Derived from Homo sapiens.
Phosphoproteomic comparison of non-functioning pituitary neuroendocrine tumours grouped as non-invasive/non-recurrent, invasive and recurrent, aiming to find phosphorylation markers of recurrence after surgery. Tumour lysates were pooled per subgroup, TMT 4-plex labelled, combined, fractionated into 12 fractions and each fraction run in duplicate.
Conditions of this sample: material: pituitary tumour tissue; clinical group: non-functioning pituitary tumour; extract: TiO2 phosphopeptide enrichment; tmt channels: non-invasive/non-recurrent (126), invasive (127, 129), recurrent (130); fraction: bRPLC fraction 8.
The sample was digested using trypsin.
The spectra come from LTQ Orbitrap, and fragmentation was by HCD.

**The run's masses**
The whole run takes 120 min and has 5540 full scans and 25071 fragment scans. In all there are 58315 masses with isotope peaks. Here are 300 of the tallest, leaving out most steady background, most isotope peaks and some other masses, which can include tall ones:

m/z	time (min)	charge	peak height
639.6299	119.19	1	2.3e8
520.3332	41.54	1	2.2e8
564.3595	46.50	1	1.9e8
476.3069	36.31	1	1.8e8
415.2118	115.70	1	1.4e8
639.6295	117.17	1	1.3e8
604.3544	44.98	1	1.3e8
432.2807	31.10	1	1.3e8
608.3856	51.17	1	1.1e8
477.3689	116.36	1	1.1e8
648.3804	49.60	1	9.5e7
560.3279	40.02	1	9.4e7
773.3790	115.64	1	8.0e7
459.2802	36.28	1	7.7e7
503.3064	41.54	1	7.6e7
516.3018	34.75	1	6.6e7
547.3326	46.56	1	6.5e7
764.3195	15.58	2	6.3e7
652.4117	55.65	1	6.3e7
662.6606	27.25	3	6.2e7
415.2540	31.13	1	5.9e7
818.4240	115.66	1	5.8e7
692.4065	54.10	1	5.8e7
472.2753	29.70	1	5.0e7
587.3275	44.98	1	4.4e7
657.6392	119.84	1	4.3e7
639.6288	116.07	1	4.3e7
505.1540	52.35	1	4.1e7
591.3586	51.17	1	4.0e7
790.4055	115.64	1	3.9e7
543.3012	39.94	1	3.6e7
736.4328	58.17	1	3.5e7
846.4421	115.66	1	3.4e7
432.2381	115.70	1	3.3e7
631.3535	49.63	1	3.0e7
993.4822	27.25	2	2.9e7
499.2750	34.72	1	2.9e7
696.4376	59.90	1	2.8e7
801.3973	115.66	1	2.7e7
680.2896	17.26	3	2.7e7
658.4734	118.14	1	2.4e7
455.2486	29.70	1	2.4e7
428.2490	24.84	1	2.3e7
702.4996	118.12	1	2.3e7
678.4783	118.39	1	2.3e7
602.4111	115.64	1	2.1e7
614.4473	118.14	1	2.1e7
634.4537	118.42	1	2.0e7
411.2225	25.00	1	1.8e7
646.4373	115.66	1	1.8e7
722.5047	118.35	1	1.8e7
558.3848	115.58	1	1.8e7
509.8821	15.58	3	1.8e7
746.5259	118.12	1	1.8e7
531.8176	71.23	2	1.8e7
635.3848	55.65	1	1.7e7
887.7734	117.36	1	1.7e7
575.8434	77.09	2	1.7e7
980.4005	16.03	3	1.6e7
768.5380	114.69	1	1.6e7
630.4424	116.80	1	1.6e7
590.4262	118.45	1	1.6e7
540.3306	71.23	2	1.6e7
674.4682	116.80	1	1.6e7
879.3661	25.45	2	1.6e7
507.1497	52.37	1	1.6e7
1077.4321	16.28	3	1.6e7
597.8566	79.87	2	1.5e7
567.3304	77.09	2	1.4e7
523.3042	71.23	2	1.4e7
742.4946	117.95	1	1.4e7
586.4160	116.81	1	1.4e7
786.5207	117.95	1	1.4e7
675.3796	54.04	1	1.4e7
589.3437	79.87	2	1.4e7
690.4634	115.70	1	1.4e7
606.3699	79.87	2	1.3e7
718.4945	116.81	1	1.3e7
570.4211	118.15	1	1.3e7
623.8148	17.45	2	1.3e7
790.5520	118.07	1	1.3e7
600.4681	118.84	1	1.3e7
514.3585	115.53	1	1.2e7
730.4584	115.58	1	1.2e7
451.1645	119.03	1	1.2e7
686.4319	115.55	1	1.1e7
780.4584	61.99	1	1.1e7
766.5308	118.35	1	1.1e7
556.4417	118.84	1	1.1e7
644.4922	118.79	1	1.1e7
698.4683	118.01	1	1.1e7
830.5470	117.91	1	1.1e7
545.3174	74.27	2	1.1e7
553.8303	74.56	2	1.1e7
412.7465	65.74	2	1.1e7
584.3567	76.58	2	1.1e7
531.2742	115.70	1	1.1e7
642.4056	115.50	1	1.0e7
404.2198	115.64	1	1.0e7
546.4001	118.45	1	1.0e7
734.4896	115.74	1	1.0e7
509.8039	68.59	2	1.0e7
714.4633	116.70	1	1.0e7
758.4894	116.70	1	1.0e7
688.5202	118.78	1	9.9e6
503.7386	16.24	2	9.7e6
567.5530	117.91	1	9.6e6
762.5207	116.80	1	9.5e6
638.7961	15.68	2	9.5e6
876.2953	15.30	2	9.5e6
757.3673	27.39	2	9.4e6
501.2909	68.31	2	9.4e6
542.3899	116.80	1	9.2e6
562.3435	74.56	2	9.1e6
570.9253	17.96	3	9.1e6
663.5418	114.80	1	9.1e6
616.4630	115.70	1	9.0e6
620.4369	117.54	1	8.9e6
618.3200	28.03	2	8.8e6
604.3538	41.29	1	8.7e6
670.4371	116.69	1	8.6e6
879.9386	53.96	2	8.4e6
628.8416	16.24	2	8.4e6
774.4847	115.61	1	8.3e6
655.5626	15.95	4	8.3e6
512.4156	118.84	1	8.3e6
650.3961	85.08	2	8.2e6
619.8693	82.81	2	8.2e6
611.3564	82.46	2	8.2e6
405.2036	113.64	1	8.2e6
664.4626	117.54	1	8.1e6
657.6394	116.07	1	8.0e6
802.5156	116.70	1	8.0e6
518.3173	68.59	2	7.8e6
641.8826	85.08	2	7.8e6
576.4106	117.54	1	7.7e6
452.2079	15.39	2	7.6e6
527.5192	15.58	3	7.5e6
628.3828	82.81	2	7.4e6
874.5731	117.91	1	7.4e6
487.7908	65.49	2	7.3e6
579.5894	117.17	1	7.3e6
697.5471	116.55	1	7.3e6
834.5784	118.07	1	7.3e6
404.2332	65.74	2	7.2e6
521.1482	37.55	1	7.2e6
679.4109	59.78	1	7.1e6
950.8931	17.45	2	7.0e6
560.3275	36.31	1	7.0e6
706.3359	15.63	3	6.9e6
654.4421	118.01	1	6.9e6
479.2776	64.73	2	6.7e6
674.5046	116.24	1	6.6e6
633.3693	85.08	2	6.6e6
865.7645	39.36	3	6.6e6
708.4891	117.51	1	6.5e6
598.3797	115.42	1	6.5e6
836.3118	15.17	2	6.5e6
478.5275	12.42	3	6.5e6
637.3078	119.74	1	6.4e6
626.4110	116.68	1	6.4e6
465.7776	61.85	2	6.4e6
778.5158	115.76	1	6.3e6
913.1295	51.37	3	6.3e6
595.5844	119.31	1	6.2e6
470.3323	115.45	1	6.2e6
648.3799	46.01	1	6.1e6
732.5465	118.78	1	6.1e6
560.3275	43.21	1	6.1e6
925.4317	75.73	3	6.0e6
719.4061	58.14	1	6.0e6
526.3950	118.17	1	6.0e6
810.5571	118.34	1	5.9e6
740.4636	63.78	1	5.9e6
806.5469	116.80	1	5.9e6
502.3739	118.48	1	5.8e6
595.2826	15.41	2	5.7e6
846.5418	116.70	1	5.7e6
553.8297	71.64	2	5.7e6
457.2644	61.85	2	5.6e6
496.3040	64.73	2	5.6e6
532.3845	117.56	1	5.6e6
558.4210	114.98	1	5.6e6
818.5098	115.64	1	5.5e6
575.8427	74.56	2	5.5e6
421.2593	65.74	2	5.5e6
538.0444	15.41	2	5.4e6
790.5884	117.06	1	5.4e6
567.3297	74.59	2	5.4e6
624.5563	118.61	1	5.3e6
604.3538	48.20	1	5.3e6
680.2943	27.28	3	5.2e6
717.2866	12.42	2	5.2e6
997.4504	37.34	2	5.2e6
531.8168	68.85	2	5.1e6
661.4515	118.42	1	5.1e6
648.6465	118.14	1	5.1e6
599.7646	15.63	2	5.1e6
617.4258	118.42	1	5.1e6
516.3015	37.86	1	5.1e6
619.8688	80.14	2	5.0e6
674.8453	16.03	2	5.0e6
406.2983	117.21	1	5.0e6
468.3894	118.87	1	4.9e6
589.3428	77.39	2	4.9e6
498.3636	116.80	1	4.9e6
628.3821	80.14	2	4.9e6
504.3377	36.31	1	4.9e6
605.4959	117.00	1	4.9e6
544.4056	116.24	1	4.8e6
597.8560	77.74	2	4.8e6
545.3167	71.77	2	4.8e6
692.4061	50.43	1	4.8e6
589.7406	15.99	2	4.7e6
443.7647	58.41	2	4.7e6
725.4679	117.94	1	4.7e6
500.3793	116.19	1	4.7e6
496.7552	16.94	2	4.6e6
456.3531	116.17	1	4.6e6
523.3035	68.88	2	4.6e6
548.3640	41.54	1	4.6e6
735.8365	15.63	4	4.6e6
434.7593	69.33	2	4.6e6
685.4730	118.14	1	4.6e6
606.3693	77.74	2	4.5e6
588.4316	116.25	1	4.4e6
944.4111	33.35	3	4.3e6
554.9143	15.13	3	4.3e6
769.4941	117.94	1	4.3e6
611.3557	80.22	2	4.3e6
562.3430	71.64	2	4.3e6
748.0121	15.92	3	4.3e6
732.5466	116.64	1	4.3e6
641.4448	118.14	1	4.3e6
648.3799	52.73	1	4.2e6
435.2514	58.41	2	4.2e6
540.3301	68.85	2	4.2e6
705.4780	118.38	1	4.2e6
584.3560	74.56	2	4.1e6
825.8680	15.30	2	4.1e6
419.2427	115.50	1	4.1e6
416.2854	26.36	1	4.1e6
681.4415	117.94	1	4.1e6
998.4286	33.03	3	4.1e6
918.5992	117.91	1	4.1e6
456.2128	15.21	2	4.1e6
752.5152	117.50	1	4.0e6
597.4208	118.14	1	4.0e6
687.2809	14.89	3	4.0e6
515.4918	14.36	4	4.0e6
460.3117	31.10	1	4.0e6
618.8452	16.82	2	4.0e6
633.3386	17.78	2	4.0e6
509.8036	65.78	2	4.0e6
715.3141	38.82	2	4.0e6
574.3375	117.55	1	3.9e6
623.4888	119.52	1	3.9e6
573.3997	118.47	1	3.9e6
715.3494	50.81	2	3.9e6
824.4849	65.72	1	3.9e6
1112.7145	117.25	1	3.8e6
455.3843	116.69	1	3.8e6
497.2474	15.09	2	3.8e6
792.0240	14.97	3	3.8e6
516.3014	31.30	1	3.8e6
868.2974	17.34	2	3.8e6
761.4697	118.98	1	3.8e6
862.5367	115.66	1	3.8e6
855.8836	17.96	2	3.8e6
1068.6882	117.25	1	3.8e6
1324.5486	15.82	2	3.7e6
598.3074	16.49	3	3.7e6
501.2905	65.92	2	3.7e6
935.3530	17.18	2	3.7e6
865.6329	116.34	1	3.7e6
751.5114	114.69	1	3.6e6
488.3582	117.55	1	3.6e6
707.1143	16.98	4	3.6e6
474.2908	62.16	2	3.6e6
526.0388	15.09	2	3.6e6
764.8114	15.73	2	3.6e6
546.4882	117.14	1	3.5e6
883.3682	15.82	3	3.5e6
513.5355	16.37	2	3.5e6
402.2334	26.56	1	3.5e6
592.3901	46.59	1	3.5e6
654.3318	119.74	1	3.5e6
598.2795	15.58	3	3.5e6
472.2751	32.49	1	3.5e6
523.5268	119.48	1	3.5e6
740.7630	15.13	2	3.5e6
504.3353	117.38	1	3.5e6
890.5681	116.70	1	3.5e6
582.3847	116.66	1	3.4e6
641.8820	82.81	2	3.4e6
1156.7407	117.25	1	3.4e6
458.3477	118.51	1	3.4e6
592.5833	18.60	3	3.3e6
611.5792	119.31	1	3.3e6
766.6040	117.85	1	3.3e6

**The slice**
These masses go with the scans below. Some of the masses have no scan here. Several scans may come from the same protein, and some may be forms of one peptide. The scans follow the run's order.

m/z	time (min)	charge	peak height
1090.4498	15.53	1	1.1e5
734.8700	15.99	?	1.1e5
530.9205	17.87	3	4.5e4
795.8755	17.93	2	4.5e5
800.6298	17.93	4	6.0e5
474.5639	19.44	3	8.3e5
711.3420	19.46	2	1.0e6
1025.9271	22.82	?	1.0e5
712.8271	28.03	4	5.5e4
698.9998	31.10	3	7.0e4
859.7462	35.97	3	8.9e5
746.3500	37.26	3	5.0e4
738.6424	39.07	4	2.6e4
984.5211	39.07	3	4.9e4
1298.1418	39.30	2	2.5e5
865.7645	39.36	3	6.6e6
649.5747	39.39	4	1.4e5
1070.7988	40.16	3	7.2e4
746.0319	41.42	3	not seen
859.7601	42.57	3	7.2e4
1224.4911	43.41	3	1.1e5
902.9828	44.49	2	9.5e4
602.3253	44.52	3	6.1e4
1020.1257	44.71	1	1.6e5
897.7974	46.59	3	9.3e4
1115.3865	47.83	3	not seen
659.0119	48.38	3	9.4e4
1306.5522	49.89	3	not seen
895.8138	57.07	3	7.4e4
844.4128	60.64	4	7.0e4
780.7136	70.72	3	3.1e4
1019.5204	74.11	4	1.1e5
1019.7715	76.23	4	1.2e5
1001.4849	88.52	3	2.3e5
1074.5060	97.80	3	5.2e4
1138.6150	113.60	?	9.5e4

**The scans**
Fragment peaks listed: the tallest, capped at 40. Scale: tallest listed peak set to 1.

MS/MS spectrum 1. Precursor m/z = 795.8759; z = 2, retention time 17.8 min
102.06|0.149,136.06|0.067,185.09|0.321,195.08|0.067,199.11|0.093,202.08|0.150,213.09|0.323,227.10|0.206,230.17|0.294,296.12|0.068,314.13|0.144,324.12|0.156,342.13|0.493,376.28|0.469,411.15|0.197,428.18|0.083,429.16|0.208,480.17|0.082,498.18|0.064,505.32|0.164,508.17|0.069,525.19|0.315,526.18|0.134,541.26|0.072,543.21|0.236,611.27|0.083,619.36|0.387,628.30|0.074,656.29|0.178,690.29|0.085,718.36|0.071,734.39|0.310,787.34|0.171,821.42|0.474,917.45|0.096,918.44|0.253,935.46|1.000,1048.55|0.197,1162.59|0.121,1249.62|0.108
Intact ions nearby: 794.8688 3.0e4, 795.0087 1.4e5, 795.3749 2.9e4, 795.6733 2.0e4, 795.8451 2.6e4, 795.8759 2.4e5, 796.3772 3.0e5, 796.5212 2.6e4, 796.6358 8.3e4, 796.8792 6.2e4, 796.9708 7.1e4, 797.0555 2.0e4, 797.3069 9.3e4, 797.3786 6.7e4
ID: DPESNINSDNEK[+229.1629] (prob. 0.99)
Source protein: ATP-dependent DNA/RNA helicase DHX36 (DHX36, Q9H2U1)
Ions assigned: 102.06 = immonium E | 185.09 = a2 | 195.08 = b2-H2O | 199.11 = PE-CO internal | 202.08 = SN internal | 213.09 = b2 | 227.10 = PE internal | 230.17 = intact tag | 314.13 = a3 | 324.12 = b3-H2O | 342.13 = b3 | 376.28 = y1 | 411.15 = b4-H2O | 428.18 = PESN internal | 429.16 = b4 | 505.32 = y2 | 525.19 = b5-H2O | 526.18 = b5-NH3 | 541.26 = PESNI internal | 543.21 = b5 | 619.36 = y3 | 628.30 = a6 | 656.29 = b6 | 734.39 = y4 | 821.42 = y5 | 917.45 = y6-H2O | 918.44 = y6-NH3 | 935.46 = y6 | 1048.55 = y7 | 1162.59 = y8 | 1249.62 = y9

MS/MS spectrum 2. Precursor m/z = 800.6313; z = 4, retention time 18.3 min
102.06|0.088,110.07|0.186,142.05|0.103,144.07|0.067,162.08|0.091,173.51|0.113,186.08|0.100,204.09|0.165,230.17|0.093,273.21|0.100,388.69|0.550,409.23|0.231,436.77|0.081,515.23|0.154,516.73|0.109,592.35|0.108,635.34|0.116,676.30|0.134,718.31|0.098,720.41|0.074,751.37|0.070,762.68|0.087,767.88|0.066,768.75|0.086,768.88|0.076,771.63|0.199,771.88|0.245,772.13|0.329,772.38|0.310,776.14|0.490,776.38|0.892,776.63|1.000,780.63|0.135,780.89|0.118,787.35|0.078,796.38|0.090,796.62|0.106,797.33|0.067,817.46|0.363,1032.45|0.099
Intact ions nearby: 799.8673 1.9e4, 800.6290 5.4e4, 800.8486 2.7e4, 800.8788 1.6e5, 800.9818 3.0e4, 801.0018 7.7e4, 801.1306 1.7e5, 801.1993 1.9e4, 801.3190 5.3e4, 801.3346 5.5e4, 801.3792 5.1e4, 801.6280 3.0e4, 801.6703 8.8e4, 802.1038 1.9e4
ID: [+229.1629]-EK[+229.1629]SS[+79.9663]QESGEETGSQENHPQESK[+229.1629] (prob. 0.30); or [+229.1629]-EK[+229.1629]S[+79.9663]SQESGEETGSQENHPQESK[+229.1629] (prob. 0.20)
Localization is not certain.
Source protein: Secretogranin-1 (CHGB, P05060), if the peptide is right
Ions assigned under the best match: 102.06 = immonium E | 110.07 = immonium H | 230.17 = intact tag | 409.23 = y5²⁺ | 436.77 = b4-H3PO4²⁺ | 592.35 = y3 | 720.41 = y4 | 776.14 = precursor-H3PO4⁴⁺ | 776.38 = precursor-H3PO4⁴⁺ isotope | 776.63 = precursor-H3PO4⁴⁺ 2nd isotope | 796.38 = precursor-NH3⁴⁺ | 817.46 = y5

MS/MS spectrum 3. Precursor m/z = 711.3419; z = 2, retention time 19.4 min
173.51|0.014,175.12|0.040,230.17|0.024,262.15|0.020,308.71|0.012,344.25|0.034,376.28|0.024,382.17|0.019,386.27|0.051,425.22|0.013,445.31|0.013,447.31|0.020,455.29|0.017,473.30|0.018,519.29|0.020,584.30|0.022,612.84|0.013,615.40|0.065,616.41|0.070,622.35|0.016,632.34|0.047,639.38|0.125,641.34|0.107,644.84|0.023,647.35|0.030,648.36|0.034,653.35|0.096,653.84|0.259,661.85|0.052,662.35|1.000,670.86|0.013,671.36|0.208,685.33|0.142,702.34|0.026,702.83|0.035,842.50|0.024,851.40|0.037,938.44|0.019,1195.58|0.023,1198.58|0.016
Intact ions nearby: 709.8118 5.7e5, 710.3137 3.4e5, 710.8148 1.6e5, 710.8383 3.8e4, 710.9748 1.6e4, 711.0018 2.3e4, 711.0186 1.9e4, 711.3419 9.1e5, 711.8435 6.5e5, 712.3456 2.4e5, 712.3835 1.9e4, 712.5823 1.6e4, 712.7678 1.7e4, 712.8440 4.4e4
ID: [+229.1629]-RSPS[+79.9663]PYYSR (prob. 0.95)
Source protein: Transformer-2 protein homolog alpha (TRA2A, Q13595) (or a close relative)
Ions assigned: 175.12 = y1 | 230.17 = intact tag | 262.15 = y2 | 386.27 = b1 | 425.22 = y3 | 445.31 = a2 | 455.29 = b2-H2O | 473.30 = b2 | 639.38 = b4-H3PO4 | 662.35 = precursor-H3PO4²⁺ | 685.33 = y5 | 702.34 = precursor-H2O²⁺ | 702.83 = precursor-NH3²⁺ | 851.40 = y7-H3PO4 | 938.44 = y8-H3PO4

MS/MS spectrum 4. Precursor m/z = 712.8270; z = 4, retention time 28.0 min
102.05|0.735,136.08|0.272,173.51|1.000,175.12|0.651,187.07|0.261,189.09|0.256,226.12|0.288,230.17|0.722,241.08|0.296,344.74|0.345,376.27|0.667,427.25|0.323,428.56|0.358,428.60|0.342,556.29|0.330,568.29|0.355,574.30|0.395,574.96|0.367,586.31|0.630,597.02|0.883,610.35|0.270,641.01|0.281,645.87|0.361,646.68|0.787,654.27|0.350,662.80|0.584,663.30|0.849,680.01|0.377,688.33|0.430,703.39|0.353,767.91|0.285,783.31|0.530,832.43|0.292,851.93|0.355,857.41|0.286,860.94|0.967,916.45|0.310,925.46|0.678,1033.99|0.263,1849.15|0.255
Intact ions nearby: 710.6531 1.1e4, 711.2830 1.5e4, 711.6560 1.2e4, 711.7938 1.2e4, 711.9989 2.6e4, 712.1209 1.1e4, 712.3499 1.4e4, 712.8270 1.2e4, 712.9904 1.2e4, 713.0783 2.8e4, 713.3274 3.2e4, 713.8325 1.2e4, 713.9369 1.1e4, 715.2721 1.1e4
ID: [+229.1629]-S[+79.9663]QEESEEGEEDATSEVDK[+229.1629]RR (prob. 0.99)
Source protein: Secretogranin-1 (CHGB, P05060)
Ions assigned: 102.05 = immonium E | 175.12 = y1 | 230.17 = intact tag | 344.74 = y3²⁺ | 427.25 = b2-H3PO4 | 556.29 = b3-H3PO4 | 574.30 = y13³⁺ | 610.35 = y8²⁺ | 645.87 = y9²⁺ | 654.27 = b3 | 688.33 = precursor-H3PO4⁴⁺ | 703.39 = y10²⁺ | 767.91 = y11²⁺ | 783.31 = b4 | 832.43 = y12²⁺ | 851.93 = y13-H2O²⁺ | 860.94 = y13²⁺ | 916.45 = y14-H2O²⁺ | 925.46 = y14²⁺

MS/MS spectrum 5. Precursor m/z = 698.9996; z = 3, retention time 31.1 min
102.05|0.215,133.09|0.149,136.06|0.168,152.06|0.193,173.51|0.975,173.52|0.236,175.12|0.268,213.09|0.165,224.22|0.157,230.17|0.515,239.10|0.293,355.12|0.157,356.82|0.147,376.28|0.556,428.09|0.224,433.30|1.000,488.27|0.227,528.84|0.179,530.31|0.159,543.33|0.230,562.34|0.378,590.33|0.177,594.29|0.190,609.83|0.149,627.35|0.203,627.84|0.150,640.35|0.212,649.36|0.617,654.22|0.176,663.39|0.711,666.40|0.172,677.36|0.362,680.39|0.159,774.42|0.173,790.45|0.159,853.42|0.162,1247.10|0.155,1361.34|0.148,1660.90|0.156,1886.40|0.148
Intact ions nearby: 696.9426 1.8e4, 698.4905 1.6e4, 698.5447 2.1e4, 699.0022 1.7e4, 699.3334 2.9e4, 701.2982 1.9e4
ID: [+229.1629]-ASTTSLS[+79.9663]GSDSETEGK[+229.1629] (prob. 0.40); or [+229.1629]-ASTTSLSGS[+79.9663]DSETEGK[+229.1629] (prob. 0.25); or [+229.1629]-ASTTSLSGSDS[+79.9663]ETEGK[+229.1629] (prob. 0.25)
Localization is not certain.
Source protein: Cap-specific mRNA (nucleoside-2'-O-)-methyltransferase 1 (CMTR1, Q8N1G2)
Ions assigned under the best match: 102.05 = immonium E | 230.17 = intact tag | 376.28 = y1 | 433.30 = y2 | 562.34 = y3 | 590.33 = b4 | 663.39 = y4 | 677.36 = b5 | 774.42 = y5-H2O | 790.45 = b6

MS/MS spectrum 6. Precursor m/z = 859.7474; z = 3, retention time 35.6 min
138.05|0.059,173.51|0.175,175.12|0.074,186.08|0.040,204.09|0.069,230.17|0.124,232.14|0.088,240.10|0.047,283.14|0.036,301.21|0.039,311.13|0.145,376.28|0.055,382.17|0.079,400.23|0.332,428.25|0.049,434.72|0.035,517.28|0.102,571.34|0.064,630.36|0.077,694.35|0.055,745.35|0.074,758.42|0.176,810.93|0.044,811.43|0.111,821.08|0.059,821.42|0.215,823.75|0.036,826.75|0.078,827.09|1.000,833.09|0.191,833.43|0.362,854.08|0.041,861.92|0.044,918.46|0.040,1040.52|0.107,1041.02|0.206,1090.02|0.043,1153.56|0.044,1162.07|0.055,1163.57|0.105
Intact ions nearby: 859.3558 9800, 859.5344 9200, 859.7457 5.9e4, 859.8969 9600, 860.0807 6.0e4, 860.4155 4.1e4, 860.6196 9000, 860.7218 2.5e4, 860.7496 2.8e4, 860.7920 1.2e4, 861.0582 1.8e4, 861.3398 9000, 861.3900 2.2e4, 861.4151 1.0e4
ID: [+229.1629]-ASEIQPLQGTNENRENS[+79.9663]PAGR (prob. 0.85)
Source protein: Major facilitator superfamily domain-containing protein 6 (MFSD6, Q6ZSS7)
Ions assigned: 175.12 = y1 | 230.17 = intact tag | 232.14 = y2 | 301.21 = b1 | 400.23 = y4 | 434.72 = y8-H3PO4²⁺ | 517.28 = b3 | 630.36 = b4 | 758.42 = b5 | 827.09 = precursor-H3PO4³⁺ | 854.08 = precursor-NH3³⁺ | 1040.52 = b17-H3PO4²⁺ | 1041.02 = b17-H3PO4²⁺ isotope | 1090.02 = y20-H3PO4²⁺

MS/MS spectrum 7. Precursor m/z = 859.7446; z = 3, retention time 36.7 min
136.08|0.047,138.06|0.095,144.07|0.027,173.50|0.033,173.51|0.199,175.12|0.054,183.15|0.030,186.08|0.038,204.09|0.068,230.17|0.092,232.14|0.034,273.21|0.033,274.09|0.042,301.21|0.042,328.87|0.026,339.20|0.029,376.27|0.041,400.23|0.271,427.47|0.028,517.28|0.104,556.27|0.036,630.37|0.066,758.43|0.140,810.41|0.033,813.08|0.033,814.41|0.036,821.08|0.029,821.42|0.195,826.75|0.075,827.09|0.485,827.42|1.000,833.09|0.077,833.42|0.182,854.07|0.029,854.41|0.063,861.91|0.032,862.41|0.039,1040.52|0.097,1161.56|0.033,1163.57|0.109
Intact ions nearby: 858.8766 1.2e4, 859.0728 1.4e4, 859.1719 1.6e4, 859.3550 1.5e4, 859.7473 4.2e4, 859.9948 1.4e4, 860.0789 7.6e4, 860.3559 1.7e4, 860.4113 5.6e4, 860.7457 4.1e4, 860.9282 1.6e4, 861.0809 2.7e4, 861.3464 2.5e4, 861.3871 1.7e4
The same precursor as scan 6. The peaks in common include scan 6's b1, b3, b4, b5, y1, y2 and y4.
ID: [+229.1629]-ASEIQPLQGTNENRENS[+79.9663]PAGR (prob. 0.90)
Source protein: Major facilitator superfamily domain-containing protein 6 (MFSD6, Q6ZSS7)
Ions assigned: 175.12 = y1 | 230.17 = intact tag | 232.14 = y2 | 273.21 = a1 | 301.21 = b1 | 339.20 = IQP internal | 400.23 = y4 | 517.28 = b3 | 556.27 = y10-H3PO4²⁺ | 630.37 = b4 | 758.43 = b5 | 827.09 = precursor-H3PO4³⁺ | 827.42 = precursor-H3PO4³⁺ isotope | 854.07 = precursor-NH3³⁺ | 854.41 = precursor-NH3³⁺ isotope | 1040.52 = b17-H3PO4²⁺

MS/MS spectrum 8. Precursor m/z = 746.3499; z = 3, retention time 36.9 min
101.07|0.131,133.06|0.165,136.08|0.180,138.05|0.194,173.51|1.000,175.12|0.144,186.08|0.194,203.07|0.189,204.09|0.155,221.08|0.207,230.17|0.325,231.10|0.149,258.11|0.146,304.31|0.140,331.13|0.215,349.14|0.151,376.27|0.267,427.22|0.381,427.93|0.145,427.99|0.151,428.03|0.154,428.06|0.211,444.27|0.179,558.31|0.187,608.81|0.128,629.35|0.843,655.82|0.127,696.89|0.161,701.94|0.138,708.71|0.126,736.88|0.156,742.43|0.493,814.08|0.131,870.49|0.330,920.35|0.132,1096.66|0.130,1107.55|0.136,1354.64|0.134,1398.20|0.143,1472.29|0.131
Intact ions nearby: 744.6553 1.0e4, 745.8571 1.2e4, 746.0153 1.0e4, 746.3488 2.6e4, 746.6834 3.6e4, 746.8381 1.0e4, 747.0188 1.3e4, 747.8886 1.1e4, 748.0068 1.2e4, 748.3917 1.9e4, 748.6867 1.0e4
ID: [+229.1629]-VDNALQSGNSQESVTEQDS (prob. 0.90)
Source protein: Immunoglobulin kappa constant (IGKC, P01834) (or a close relative)
Ions assigned: 101.07 = immonium Q | 203.07 = y2-H2O | 221.08 = y2 | 230.17 = intact tag | 331.13 = y3-H2O | 349.14 = y3 | 444.27 = b2 | 558.31 = b3 | 629.35 = b4 | 742.43 = b5 | 870.49 = b6

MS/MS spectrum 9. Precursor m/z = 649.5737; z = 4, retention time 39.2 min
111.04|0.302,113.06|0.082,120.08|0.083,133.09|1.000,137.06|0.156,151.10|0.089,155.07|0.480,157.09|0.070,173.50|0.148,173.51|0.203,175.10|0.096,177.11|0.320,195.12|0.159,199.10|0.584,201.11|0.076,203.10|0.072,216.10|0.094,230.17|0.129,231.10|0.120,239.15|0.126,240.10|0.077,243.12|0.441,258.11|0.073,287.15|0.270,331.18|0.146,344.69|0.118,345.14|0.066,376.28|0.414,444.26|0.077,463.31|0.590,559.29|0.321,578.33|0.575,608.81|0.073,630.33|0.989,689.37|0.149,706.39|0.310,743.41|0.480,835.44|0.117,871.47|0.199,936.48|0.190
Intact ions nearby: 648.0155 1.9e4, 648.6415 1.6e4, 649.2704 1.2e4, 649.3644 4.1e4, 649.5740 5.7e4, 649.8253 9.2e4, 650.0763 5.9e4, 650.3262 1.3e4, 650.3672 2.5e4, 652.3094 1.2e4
ID: [+229.1629]-VDN[+0.9840]ALQSGNSQESVTEQDSK[+229.1629] (prob. 0.99)
Source protein: Immunoglobulin kappa constant (IGKC, P01834) (or a close relative)
Ions assigned: 203.10 = TE-CO internal | 216.10 = QS internal | 230.17 = intact tag | 231.10 = TE internal | 240.10 = QE-H2O internal | 258.11 = QE internal | 344.69 = y4-H2O²⁺ | 345.14 = SQE internal | 376.28 = y1 | 444.26 = b2 | 463.31 = y2 | 559.29 = b3 | 578.33 = y3 | 630.33 = b4 | 689.37 = y4-NH3 | 706.39 = y4 | 743.41 = b5 | 835.44 = y5 | 871.47 = b6 | 936.48 = y6

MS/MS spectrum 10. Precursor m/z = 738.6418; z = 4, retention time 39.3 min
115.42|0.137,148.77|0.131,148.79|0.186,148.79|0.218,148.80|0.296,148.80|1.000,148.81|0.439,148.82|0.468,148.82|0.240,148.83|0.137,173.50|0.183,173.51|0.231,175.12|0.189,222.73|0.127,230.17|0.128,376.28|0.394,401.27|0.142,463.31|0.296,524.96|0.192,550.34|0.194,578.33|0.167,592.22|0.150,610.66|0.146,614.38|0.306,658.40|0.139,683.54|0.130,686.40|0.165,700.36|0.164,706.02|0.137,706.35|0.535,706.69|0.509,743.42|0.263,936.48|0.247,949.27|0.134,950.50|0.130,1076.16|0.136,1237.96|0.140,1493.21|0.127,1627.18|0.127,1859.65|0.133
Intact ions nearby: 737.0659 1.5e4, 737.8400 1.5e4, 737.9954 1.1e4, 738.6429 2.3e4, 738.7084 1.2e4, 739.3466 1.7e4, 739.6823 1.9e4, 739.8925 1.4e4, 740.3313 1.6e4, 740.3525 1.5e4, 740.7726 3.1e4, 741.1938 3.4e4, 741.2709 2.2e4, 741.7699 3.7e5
Compared with scan 9, the neutral mass is about 356.27 Da heavier. The peaks in common include scan 9's y1, y2, y3 and y6.
ID: [+229.1629]-K[+229.1629]VDNALQSGNSQESVTEQDSK[+229.1629] (prob. 0.90)
Source protein: Immunoglobulin kappa constant (IGKC, P01834) (or a close relative)
Ions assigned: 230.17 = intact tag | 376.28 = y1 | 401.27 = b3²⁺ | 463.31 = y2 | 550.34 = b6²⁺ | 578.33 = y3 | 614.38 = b7²⁺ | 686.40 = b9²⁺ | 743.42 = b10²⁺ | 936.48 = y6 | 950.50 = b14-NH3²⁺

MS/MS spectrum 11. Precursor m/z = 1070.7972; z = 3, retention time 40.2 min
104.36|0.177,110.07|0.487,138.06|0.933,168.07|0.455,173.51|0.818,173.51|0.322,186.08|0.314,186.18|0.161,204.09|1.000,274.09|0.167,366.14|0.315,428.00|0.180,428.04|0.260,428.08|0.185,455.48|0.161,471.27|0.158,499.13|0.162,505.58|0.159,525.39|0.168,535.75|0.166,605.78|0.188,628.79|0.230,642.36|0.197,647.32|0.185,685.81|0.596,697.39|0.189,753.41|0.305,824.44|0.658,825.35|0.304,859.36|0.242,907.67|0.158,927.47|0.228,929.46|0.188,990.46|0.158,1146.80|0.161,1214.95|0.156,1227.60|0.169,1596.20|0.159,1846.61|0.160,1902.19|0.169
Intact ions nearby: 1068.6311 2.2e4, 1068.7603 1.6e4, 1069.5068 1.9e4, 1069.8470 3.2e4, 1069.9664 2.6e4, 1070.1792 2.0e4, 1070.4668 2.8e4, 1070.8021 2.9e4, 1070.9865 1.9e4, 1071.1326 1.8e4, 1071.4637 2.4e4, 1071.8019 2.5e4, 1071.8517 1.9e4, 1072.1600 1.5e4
ID: [+229.1629]-SQSDLDDQHDYDSVASDEDTDQEPLR at M+1 (prob. 0.60)
Source protein: ARF GTPase-activating protein GIT1 (GIT1, Q9Y2X7), if the peptide is right
Ions assigned: 110.07 = immonium H | 642.36 = y5 | 647.32 = b4 | 685.81 = b10²⁺ | 859.36 = b13-H2O²⁺ | 990.46 = b7

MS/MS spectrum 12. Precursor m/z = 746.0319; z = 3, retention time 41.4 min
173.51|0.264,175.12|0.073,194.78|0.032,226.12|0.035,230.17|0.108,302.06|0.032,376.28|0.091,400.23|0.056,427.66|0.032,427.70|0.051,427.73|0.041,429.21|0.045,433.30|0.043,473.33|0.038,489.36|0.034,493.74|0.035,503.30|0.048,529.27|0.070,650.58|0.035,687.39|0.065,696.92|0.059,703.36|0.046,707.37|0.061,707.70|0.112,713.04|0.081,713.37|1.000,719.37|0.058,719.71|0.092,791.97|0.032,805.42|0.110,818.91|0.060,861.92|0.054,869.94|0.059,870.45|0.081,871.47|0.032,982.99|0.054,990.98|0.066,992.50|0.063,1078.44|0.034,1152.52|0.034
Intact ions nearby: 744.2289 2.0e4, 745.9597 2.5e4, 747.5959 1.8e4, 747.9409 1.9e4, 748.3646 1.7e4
ID: [+229.1629]-SVSPSPSVLS[+79.9663]EGRDEPQR (prob. 0.90); or [+229.1629]-SVSPSPS[+79.9663]VLSEGRDEPQR (prob. 0.05)
Localization is not certain.
Source protein: Calcium-dependent secretion activator 2 (CADPS2, Q86UW7)
Ions assigned under the best match: 175.12 = y1 | 226.12 = PQ internal | 230.17 = intact tag | 400.23 = y3 | 429.21 = y7²⁺ | 493.74 = y8²⁺ | 503.30 = b3 | 529.27 = y4 | 687.39 = b5 | 713.37 = precursor-H3PO4³⁺ | 805.42 = b14-H3PO4²⁺ | 861.92 = y16-H3PO4²⁺ | 869.94 = b15-H3PO4²⁺ | 870.45 = b15-H3PO4²⁺ isotope | 871.47 = b7

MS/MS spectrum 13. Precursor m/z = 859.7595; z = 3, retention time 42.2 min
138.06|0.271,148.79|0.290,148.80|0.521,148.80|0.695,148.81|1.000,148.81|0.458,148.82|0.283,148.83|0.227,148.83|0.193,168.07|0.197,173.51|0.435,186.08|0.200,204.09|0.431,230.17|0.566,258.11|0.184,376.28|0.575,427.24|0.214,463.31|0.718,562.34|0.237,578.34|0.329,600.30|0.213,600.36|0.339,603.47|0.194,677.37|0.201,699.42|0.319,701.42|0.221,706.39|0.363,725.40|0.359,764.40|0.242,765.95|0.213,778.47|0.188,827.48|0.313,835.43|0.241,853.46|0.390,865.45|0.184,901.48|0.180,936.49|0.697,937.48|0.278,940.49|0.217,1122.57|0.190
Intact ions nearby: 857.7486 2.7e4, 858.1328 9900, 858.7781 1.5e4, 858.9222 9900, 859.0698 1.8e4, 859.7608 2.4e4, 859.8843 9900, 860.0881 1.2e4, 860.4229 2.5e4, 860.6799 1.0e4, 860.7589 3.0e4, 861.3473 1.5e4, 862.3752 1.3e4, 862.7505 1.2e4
Relative to scan 9, the neutral mass is about 18.01 Da lighter. The peaks in common include scan 9's y1, y2, y3, y4, y5 and y6. Shifted by that mass: scan 9's b5 to 725.40, b6 to 853.46.
ID: [+229.1629]-VDN[-17.0265]ALQSGNSQESVTEQDSK[+229.1629] (prob. 0.65)
Source protein: Immunoglobulin kappa constant (IGKC, P01834) (or a close relative), if the peptide is right
Ions assigned: 230.17 = intact tag | 376.28 = y1 | 463.31 = y2 | 578.34 = y3 | 706.39 = y4 | 725.40 = b5 | 835.43 = y5 | 853.46 = b6 | 936.49 = y6 | 940.49 = b7 | 1122.57 = y8

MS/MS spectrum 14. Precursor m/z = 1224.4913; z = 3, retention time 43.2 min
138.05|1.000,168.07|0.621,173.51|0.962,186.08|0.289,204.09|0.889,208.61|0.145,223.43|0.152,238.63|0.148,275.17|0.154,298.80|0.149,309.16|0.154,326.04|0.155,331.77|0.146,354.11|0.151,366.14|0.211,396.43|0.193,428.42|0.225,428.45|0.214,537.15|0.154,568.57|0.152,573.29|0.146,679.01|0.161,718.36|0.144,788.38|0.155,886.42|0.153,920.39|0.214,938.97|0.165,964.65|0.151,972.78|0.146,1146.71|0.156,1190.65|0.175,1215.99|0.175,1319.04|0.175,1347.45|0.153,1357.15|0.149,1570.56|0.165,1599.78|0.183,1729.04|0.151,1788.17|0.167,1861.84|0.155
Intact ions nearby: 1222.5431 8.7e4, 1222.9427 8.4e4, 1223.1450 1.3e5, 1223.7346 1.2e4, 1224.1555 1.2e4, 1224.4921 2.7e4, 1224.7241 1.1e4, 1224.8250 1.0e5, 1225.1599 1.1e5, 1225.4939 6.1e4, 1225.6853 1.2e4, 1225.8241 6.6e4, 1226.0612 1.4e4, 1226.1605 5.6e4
ID: not identified

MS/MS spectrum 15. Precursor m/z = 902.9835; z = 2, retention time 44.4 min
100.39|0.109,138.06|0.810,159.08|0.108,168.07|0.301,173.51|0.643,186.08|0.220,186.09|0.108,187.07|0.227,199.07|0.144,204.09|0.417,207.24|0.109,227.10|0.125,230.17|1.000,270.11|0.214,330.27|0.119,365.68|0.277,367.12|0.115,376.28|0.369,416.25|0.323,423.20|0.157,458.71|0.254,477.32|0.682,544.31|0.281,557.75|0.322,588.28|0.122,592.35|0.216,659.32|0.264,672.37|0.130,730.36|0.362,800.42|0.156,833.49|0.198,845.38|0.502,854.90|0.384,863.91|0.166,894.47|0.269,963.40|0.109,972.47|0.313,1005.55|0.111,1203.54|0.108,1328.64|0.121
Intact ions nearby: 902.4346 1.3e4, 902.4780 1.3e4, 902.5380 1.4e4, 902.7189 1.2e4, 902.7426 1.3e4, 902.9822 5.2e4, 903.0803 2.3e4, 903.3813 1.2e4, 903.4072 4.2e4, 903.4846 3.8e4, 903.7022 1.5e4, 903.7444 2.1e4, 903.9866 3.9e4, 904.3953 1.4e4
ID: [+229.1629]-WQQQGDLQDTK[+229.1629] (prob. 0.99)
Source protein: Secretogranin-1 (CHGB, P05060)
Ions assigned: 230.17 = intact tag | 376.28 = y1 | 416.25 = b1 | 477.32 = y2 | 544.31 = b2 | 592.35 = y3 | 672.37 = b3 | 800.42 = b4 | 833.49 = y5 | 894.47 = precursor-NH3²⁺ | 972.47 = b6 | 1005.55 = y7 | 1328.64 = b9

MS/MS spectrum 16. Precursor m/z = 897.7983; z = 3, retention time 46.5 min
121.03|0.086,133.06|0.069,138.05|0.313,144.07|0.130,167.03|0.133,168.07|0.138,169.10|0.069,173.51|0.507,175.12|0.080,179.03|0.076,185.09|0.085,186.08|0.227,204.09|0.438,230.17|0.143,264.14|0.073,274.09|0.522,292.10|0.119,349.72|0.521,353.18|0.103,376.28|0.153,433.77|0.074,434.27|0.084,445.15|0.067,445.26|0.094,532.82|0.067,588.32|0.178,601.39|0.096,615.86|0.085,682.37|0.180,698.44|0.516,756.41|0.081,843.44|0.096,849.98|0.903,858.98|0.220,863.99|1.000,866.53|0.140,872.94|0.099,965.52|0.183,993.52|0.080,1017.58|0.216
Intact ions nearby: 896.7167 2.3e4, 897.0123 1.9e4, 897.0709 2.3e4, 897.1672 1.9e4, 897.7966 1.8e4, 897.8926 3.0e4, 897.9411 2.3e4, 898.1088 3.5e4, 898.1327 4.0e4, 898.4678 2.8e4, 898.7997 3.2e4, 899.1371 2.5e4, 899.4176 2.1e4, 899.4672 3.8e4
ID: [+229.1629]-ESAAPASPAPSPAPS[+79.9663]PTPAPPQK[+229.1629] (prob. 0.35); or [+229.1629]-ESAAPAS[+79.9663]PAPSPAPSPTPAPPQK[+229.1629] (prob. 0.30); or [+229.1629]-ESAAPASPAPS[+79.9663]PAPSPTPAPPQK[+229.1629] (prob. 0.20)
Localization is not certain.
Source protein: MAP7 domain-containing protein 1 (MAP7D1, Q3KQU3)
Ions assigned under the best match: 230.17 = intact tag | 349.72 = y4²⁺ | 353.18 = PASP internal | 376.28 = y1 | 433.77 = y6²⁺ | 532.82 = y8²⁺ | 588.32 = b4 | 601.39 = y3 | 615.86 = y10-H3PO4²⁺ | 698.44 = y4 | 756.41 = b6 | 843.44 = b7 | 866.53 = y6 | 993.52 = b9-H2O

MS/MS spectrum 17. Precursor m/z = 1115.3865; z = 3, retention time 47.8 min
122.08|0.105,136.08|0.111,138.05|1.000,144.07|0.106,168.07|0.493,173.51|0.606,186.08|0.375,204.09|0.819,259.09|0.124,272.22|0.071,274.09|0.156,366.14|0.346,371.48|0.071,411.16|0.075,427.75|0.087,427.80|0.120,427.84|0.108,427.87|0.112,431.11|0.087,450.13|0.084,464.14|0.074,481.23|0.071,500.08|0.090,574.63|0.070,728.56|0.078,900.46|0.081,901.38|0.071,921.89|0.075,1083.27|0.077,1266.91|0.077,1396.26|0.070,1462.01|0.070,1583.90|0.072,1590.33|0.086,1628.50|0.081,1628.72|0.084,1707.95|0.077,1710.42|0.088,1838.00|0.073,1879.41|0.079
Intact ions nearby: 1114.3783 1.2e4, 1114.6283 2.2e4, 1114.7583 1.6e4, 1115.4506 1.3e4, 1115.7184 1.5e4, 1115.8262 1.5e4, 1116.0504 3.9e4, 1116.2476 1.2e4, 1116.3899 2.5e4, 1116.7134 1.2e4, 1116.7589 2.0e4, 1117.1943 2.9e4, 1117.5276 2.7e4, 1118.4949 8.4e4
ID: no confident match

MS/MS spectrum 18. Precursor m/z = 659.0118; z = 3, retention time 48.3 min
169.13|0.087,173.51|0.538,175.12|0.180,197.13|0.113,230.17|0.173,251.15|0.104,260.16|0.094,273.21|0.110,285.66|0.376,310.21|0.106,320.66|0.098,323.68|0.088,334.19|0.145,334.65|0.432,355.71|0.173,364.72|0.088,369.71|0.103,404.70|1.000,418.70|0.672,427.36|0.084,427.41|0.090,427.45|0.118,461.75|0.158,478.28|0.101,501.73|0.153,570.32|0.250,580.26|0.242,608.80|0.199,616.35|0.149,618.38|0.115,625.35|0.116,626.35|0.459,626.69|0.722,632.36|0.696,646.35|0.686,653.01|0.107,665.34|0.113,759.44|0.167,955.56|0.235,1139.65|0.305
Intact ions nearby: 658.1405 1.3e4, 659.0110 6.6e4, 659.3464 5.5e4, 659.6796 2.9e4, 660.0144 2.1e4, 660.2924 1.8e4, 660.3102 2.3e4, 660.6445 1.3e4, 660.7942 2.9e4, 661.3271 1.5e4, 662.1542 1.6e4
ID: [+229.1629]-DRS[+79.9663]PAPSPVLPSSSLR (prob. 0.99)
Source protein: Cullin-9 (CUL9, Q8IWT3)
Ions assigned: 169.13 = PV-CO internal | 175.12 = y1 | 197.13 = PV internal | 230.17 = intact tag | 251.15 = b2²⁺ | 285.66 = b3-H3PO4²⁺ | 310.21 = PVL internal | 323.68 = y6²⁺ | 334.19 = b4-H3PO4²⁺ | 334.65 = b3²⁺ | 369.71 = b5-H3PO4²⁺ | 418.70 = b5²⁺ | 461.75 = b7-H3PO4²⁺ | 478.28 = y9²⁺ | 501.73 = b7-H2O²⁺ | 570.32 = y11²⁺ | 608.80 = b9²⁺ | 616.35 = b10-H3PO4²⁺ | 626.35 = precursor-H3PO4³⁺ | 626.69 = precursor-H3PO4³⁺ isotope | 646.35 = y6 | 653.01 = precursor-H2O³⁺ | 665.34 = b10²⁺ | 759.44 = y7 | 955.56 = y9 | 1139.65 = y11

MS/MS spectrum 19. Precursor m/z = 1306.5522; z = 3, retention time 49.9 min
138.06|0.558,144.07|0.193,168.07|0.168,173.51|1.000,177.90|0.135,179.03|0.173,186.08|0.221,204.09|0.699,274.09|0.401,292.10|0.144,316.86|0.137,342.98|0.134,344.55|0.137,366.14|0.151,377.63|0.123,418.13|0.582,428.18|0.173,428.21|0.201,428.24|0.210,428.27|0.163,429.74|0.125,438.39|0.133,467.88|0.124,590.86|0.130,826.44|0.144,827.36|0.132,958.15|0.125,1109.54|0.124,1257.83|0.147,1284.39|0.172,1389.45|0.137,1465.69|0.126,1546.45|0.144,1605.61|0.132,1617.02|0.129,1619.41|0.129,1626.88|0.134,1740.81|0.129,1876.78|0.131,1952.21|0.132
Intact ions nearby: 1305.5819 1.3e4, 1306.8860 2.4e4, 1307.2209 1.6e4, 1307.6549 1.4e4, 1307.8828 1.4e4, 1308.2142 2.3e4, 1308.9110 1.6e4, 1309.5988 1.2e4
ID: unassigned

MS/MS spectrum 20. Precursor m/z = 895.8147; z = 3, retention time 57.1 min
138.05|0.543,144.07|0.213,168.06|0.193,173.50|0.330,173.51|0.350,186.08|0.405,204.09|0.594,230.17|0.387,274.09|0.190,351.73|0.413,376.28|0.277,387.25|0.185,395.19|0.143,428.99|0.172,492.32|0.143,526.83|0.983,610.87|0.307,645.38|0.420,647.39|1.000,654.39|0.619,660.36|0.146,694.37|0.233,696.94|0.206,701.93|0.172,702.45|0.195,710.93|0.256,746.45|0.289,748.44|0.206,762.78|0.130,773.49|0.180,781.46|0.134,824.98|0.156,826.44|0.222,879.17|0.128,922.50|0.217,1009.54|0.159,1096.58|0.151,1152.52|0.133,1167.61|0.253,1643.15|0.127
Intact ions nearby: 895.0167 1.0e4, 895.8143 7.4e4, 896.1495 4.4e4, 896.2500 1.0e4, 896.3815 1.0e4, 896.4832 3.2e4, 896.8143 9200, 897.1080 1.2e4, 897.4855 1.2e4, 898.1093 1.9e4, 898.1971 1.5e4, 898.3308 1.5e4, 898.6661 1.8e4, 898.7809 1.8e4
ID: [+229.1629]-K[+229.1629]DAPIS[+79.9663]PASIASSSSTPSSK[+229.1629] (prob. 0.99)
Source protein: Transducin-like enhancer protein 4 (TLE4, Q04727)
Ions assigned: 230.17 = intact tag | 351.73 = b2²⁺ | 376.28 = y1 | 387.25 = b3²⁺ | 492.32 = b5²⁺ | 526.83 = b6-H3PO4²⁺ | 610.87 = b8-H3PO4²⁺ | 647.39 = y4 | 654.39 = b9-H3PO4²⁺ | 694.37 = b9-H2O²⁺ | 702.45 = b2 | 710.93 = b10-H3PO4²⁺ | 746.45 = b11-H3PO4²⁺ | 748.44 = y5 | 773.49 = b3 | 922.50 = y7 | 1009.54 = y8 | 1096.58 = y9 | 1167.61 = y10

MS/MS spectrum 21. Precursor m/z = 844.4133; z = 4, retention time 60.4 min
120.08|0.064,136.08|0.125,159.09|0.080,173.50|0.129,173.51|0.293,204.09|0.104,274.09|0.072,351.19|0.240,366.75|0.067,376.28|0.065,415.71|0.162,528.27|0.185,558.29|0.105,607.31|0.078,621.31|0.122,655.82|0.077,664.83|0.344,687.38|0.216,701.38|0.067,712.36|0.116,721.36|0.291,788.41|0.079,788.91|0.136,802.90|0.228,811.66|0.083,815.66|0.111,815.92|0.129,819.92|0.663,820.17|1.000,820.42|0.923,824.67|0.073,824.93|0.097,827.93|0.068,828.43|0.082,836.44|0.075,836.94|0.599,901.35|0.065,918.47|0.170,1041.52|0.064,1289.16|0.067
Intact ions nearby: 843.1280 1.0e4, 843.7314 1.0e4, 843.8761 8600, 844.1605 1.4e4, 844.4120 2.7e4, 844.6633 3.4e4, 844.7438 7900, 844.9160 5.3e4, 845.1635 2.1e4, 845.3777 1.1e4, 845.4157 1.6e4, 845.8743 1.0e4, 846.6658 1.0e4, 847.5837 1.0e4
ID: [+229.1629]-ERADEPQWSLYPSDSQVS[+79.9663]EEVK[+229.1629]TR (prob. 0.40); or [+229.1629]-ERADEPQWSLYPSDS[+79.9663]QVSEEVK[+229.1629]TR (prob. 0.40); or [+229.1629]-ERADEPQWSLYPSDSQVSEEVK[+229.1629]T[+79.9663]R (prob. 0.05)
Localization is not certain.
Source protein: Secretogranin-1 (CHGB, P05060)
Ions assigned under the best match: 136.08 = immonium Y | 159.09 = immonium W | 351.19 = b4²⁺ | 366.75 = y4²⁺ | 415.71 = b5²⁺ | 528.27 = b7²⁺ | 621.31 = b8²⁺ | 655.82 = b9-H2O²⁺ | 664.83 = b9²⁺ | 687.38 = y10-H3PO4²⁺ | 701.38 = b4 | 712.36 = b10-H2O²⁺ | 721.36 = b10²⁺ | 788.41 = y12-H3PO4²⁺ | 788.91 = y12-H3PO4²⁺ isotope | 802.90 = b11²⁺ | 819.92 = precursor-H3PO4⁴⁺ | 820.17 = precursor-H3PO4⁴⁺ isotope | 820.42 = precursor-H3PO4⁴⁺ 2nd isotope | 836.94 = y13-H3PO4²⁺ | 918.47 = y14-H3PO4²⁺

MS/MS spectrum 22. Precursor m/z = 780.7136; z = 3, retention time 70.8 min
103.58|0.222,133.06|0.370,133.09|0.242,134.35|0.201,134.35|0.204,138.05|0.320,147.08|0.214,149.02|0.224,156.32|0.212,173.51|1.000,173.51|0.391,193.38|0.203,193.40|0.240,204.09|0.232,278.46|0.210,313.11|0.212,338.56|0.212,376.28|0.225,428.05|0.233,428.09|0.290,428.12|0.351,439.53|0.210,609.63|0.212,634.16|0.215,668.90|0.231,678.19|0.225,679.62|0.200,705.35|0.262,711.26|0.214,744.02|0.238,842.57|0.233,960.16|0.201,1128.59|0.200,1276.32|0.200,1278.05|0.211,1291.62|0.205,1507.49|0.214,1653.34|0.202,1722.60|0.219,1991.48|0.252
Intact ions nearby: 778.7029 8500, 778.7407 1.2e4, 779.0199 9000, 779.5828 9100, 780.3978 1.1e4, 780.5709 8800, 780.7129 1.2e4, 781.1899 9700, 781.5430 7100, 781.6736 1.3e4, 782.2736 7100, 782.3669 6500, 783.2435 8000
ID: unknown

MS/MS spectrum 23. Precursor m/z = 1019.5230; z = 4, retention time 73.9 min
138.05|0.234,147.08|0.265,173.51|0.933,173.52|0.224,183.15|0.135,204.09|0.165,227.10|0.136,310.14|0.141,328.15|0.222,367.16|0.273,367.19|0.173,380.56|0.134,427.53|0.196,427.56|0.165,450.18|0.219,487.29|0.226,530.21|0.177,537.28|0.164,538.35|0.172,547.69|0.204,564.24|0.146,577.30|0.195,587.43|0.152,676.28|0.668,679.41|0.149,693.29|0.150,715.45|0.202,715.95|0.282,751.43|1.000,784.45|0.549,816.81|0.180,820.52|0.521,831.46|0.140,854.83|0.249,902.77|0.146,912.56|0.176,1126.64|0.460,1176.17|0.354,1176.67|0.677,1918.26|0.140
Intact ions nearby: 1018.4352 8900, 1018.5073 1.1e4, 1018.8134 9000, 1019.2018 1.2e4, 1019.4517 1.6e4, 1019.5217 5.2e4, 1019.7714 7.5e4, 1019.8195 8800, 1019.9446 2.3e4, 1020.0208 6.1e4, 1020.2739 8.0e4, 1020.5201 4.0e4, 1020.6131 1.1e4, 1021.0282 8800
ID: [+229.1629]-K[+229.1629]SPSDVK[+229.1629]PLPSPDTDVPLSS[+79.9663]VEIENPETSDQ (prob. 0.45); or [+229.1629]-K[+229.1629]SPSDVK[+229.1629]PLPSPDTDVPLS[+79.9663]SVEIENPETSDQ (prob. 0.45)
Localization is not certain.
Source protein: Glycophorin-A (GYPA, P02724)
Ions assigned under the best match: 147.08 = y1 | 227.10 = PE internal | 310.14 = PET-H2O internal | 328.15 = PET internal | 450.18 = y4 | 487.29 = b5²⁺ | 530.21 = PETSD internal | 564.24 = PLSS[+79.9663]V internal | 587.43 = b1 | 676.28 = y6 | 679.41 = b13³⁺ | 693.29 = PLSS[+79.9663]VE internal | 715.45 = b7²⁺ | 715.95 = b7²⁺ isotope | 751.43 = b15³⁺ | 784.45 = b16³⁺ | 816.81 = b17³⁺ | 820.52 = b9²⁺ | 912.56 = b11²⁺ | 1126.64 = b15²⁺ | 1176.17 = b16²⁺ | 1176.67 = b16²⁺ isotope

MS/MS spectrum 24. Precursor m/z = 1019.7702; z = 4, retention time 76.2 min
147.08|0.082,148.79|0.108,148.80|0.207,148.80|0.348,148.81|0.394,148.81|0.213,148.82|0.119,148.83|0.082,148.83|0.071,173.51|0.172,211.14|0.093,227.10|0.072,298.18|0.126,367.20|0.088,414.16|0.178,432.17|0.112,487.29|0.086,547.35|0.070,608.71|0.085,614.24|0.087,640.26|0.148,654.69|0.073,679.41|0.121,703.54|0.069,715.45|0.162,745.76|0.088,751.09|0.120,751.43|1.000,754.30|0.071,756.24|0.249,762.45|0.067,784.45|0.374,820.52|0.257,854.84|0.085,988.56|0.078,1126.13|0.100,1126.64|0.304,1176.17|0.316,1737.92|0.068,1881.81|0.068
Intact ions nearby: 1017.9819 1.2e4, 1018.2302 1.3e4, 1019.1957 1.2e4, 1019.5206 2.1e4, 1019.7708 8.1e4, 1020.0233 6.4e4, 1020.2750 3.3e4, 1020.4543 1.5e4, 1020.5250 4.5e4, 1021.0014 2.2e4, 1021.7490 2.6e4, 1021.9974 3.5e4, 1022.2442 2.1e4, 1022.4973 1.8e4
ID: [+229.1629]-K[+229.1629]SPSDVK[+229.1629]PLPSPDTDVPLSSVEIENPETS[+79.9663]DQ at M+1 (prob. 0.55); or [+229.1629]-K[+229.1629]SPSDVK[+229.1629]PLPSPDTDVPLSSVEIENPET[+79.9663]SDQ at M+1 (prob. 0.30)
Localization is not certain.
Source protein: Glycophorin-A (GYPA, P02724)
Ions assigned under the best match: 147.08 = y1 | 211.14 = PL internal | 227.10 = PE internal | 298.18 = LPS internal | 432.17 = y4-H3PO4 | 487.29 = b5²⁺ | 547.35 = b9³⁺ | 608.71 = b11³⁺ | 679.41 = b13³⁺ | 715.45 = b7²⁺ | 751.43 = b15³⁺ | 756.24 = y6 | 784.45 = b16³⁺ | 820.52 = b9²⁺ | 988.56 = b22³⁺ | 1126.64 = b15²⁺ | 1176.17 = b16²⁺

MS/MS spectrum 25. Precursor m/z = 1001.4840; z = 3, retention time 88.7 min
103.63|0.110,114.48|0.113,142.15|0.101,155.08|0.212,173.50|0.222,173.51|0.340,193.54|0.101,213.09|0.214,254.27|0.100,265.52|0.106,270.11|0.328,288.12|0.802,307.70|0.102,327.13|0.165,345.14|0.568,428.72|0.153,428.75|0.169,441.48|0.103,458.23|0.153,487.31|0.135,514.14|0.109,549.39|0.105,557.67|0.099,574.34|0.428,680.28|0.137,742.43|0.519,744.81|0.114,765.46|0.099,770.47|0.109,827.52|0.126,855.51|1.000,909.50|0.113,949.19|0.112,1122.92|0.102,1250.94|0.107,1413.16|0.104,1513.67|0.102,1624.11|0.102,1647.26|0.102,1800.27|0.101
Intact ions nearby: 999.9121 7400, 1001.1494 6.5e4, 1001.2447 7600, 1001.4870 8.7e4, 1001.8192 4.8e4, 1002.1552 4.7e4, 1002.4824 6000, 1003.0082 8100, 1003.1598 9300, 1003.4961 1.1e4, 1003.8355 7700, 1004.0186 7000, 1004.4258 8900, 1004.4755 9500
ID: [+229.1629]-GTVSPALPTGES[+79.9663]PEWVQEQGALLGPDG at M+1 (prob. 0.85)
Source protein: Zinc finger protein 358 (ZNF358, Q9NW07)
Ions assigned: 155.08 = GP internal | 213.09 = PD internal | 270.11 = y3-H2O | 288.12 = y3 | 327.13 = y4-H2O | 345.14 = y4 | 458.23 = y5 | 487.31 = b3 | 574.34 = b4 | 742.43 = b6 | 827.52 = a7 | 855.51 = b7

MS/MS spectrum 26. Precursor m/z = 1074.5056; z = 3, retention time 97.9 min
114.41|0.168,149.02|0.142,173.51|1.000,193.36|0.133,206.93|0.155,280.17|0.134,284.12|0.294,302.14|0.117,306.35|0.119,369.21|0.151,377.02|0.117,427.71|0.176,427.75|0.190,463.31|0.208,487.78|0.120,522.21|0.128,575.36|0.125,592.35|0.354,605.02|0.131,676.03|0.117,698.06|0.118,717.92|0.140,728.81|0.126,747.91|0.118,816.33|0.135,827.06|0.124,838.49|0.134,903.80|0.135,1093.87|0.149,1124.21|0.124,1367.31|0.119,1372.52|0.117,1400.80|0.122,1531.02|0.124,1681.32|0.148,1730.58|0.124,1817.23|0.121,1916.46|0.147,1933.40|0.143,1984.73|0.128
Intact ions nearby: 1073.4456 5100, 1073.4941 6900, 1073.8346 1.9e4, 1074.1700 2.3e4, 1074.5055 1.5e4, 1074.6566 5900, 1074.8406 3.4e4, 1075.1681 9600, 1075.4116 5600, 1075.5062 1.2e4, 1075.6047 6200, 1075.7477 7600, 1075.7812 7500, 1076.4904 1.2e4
ID: no confident match

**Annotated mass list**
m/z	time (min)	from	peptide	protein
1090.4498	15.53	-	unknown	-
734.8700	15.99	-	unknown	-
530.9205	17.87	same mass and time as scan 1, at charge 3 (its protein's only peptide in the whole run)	DPESNINSDNEK[+229.1629]	DHX36 (rests on one peptide)
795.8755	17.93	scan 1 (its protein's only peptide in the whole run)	DPESNINSDNEK[+229.1629]	DHX36 (rests on one peptide)
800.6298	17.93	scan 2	[+229.1629]-EK[+229.1629]SS[+79.9663]QESGEETGSQENHPQESK[+229.1629] (only a guess)	CHGB, if the peptide is right
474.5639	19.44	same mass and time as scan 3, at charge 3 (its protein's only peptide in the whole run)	[+229.1629]-RSPS[+79.9663]PYYSR	TRA2A (or a close relative) (rests on one peptide)
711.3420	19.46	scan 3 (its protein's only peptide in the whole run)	[+229.1629]-RSPS[+79.9663]PYYSR	TRA2A (or a close relative) (rests on one peptide)
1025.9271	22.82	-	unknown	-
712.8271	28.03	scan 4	[+229.1629]-S[+79.9663]QEESEEGEEDATSEVDK[+229.1629]RR	CHGB
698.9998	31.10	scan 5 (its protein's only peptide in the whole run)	[+229.1629]-ASTTSLS[+79.9663]GSDSETEGK[+229.1629] (site uncertain)	CMTR1 (rests on one peptide)
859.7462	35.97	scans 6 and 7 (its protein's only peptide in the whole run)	[+229.1629]-ASEIQPLQGTNENRENS[+79.9663]PAGR	MFSD6 (rests on one peptide)
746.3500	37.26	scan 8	[+229.1629]-VDNALQSGNSQESVTEQDS	IGKC (or a close relative)
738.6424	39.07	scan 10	[+229.1629]-K[+229.1629]VDNALQSGNSQESVTEQDSK[+229.1629]	IGKC (or a close relative)
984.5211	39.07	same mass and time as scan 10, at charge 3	[+229.1629]-K[+229.1629]VDNALQSGNSQESVTEQDSK[+229.1629]	IGKC (or a close relative)
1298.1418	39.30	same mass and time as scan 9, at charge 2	[+229.1629]-VDN[+0.9840]ALQSGNSQESVTEQDSK[+229.1629]	IGKC (or a close relative)
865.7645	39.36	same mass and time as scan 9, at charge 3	[+229.1629]-VDN[+0.9840]ALQSGNSQESVTEQDSK[+229.1629]	IGKC (or a close relative)
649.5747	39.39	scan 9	[+229.1629]-VDN[+0.9840]ALQSGNSQESVTEQDSK[+229.1629]	IGKC (or a close relative)
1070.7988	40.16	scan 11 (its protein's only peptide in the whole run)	[+229.1629]-SQSDLDDQHDYDSVASDEDTDQEPLR at M+1 (uncertain)	GIT1, if the peptide is right (rests on one peptide)
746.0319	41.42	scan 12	[+229.1629]-SVSPSPSVLS[+79.9663]EGRDEPQR (site uncertain)	CADPS2
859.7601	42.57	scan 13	[+229.1629]-VDN[-17.0265]ALQSGNSQESVTEQDSK[+229.1629] (uncertain)	IGKC (or a close relative), if the peptide is right
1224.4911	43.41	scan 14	unknown	-
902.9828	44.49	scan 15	[+229.1629]-WQQQGDLQDTK[+229.1629]	CHGB
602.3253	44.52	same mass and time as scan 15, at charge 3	[+229.1629]-WQQQGDLQDTK[+229.1629]	CHGB
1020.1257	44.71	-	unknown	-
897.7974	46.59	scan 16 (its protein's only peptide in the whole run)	[+229.1629]-ESAAPASPAPSPAPS[+79.9663]PTPAPPQK[+229.1629] (site uncertain)	MAP7D1 (rests on one peptide)
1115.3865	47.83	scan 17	unknown	-
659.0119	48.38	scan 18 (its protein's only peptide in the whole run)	[+229.1629]-DRS[+79.9663]PAPSPVLPSSSLR	CUL9 (rests on one peptide)
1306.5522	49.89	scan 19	unknown	-
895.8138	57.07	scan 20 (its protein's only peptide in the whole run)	[+229.1629]-K[+229.1629]DAPIS[+79.9663]PASIASSSSTPSSK[+229.1629]	TLE4 (rests on one peptide)
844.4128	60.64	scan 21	[+229.1629]-ERADEPQWSLYPSDSQVS[+79.9663]EEVK[+229.1629]TR (site uncertain)	CHGB
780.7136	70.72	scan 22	unknown	-
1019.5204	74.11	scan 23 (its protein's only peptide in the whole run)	[+229.1629]-K[+229.1629]SPSDVK[+229.1629]PLPSPDTDVPLSS[+79.9663]VEIENPETSDQ (site uncertain)	GYPA (rests on one peptide)
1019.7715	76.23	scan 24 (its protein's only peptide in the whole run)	[+229.1629]-K[+229.1629]SPSDVK[+229.1629]PLPSPDTDVPLSSVEIENPETS[+79.9663]DQ at M+1 (site uncertain)	GYPA (rests on one peptide)
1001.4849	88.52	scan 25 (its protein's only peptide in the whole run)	[+229.1629]-GTVSPALPTGES[+79.9663]PEWVQEQGALLGPDG at M+1	ZNF358 (rests on one peptide)
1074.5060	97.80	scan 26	unknown	-
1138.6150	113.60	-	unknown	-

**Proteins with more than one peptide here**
- Scans 4, 15 and 21: 3 peptides of Secretogranin-1 (CHGB, P05060). These scans cover residues 132-155, 259-278 and 483-493 of its 677 residues. Scan 2 may belong here too.
- Scans 8, 9 and 10: 3 peptides of Immunoglobulin kappa constant (IGKC, P01834). These scans cover residues 42-62 of its 107 residues. Each could also come from a close relative. Scan 13 may belong here too.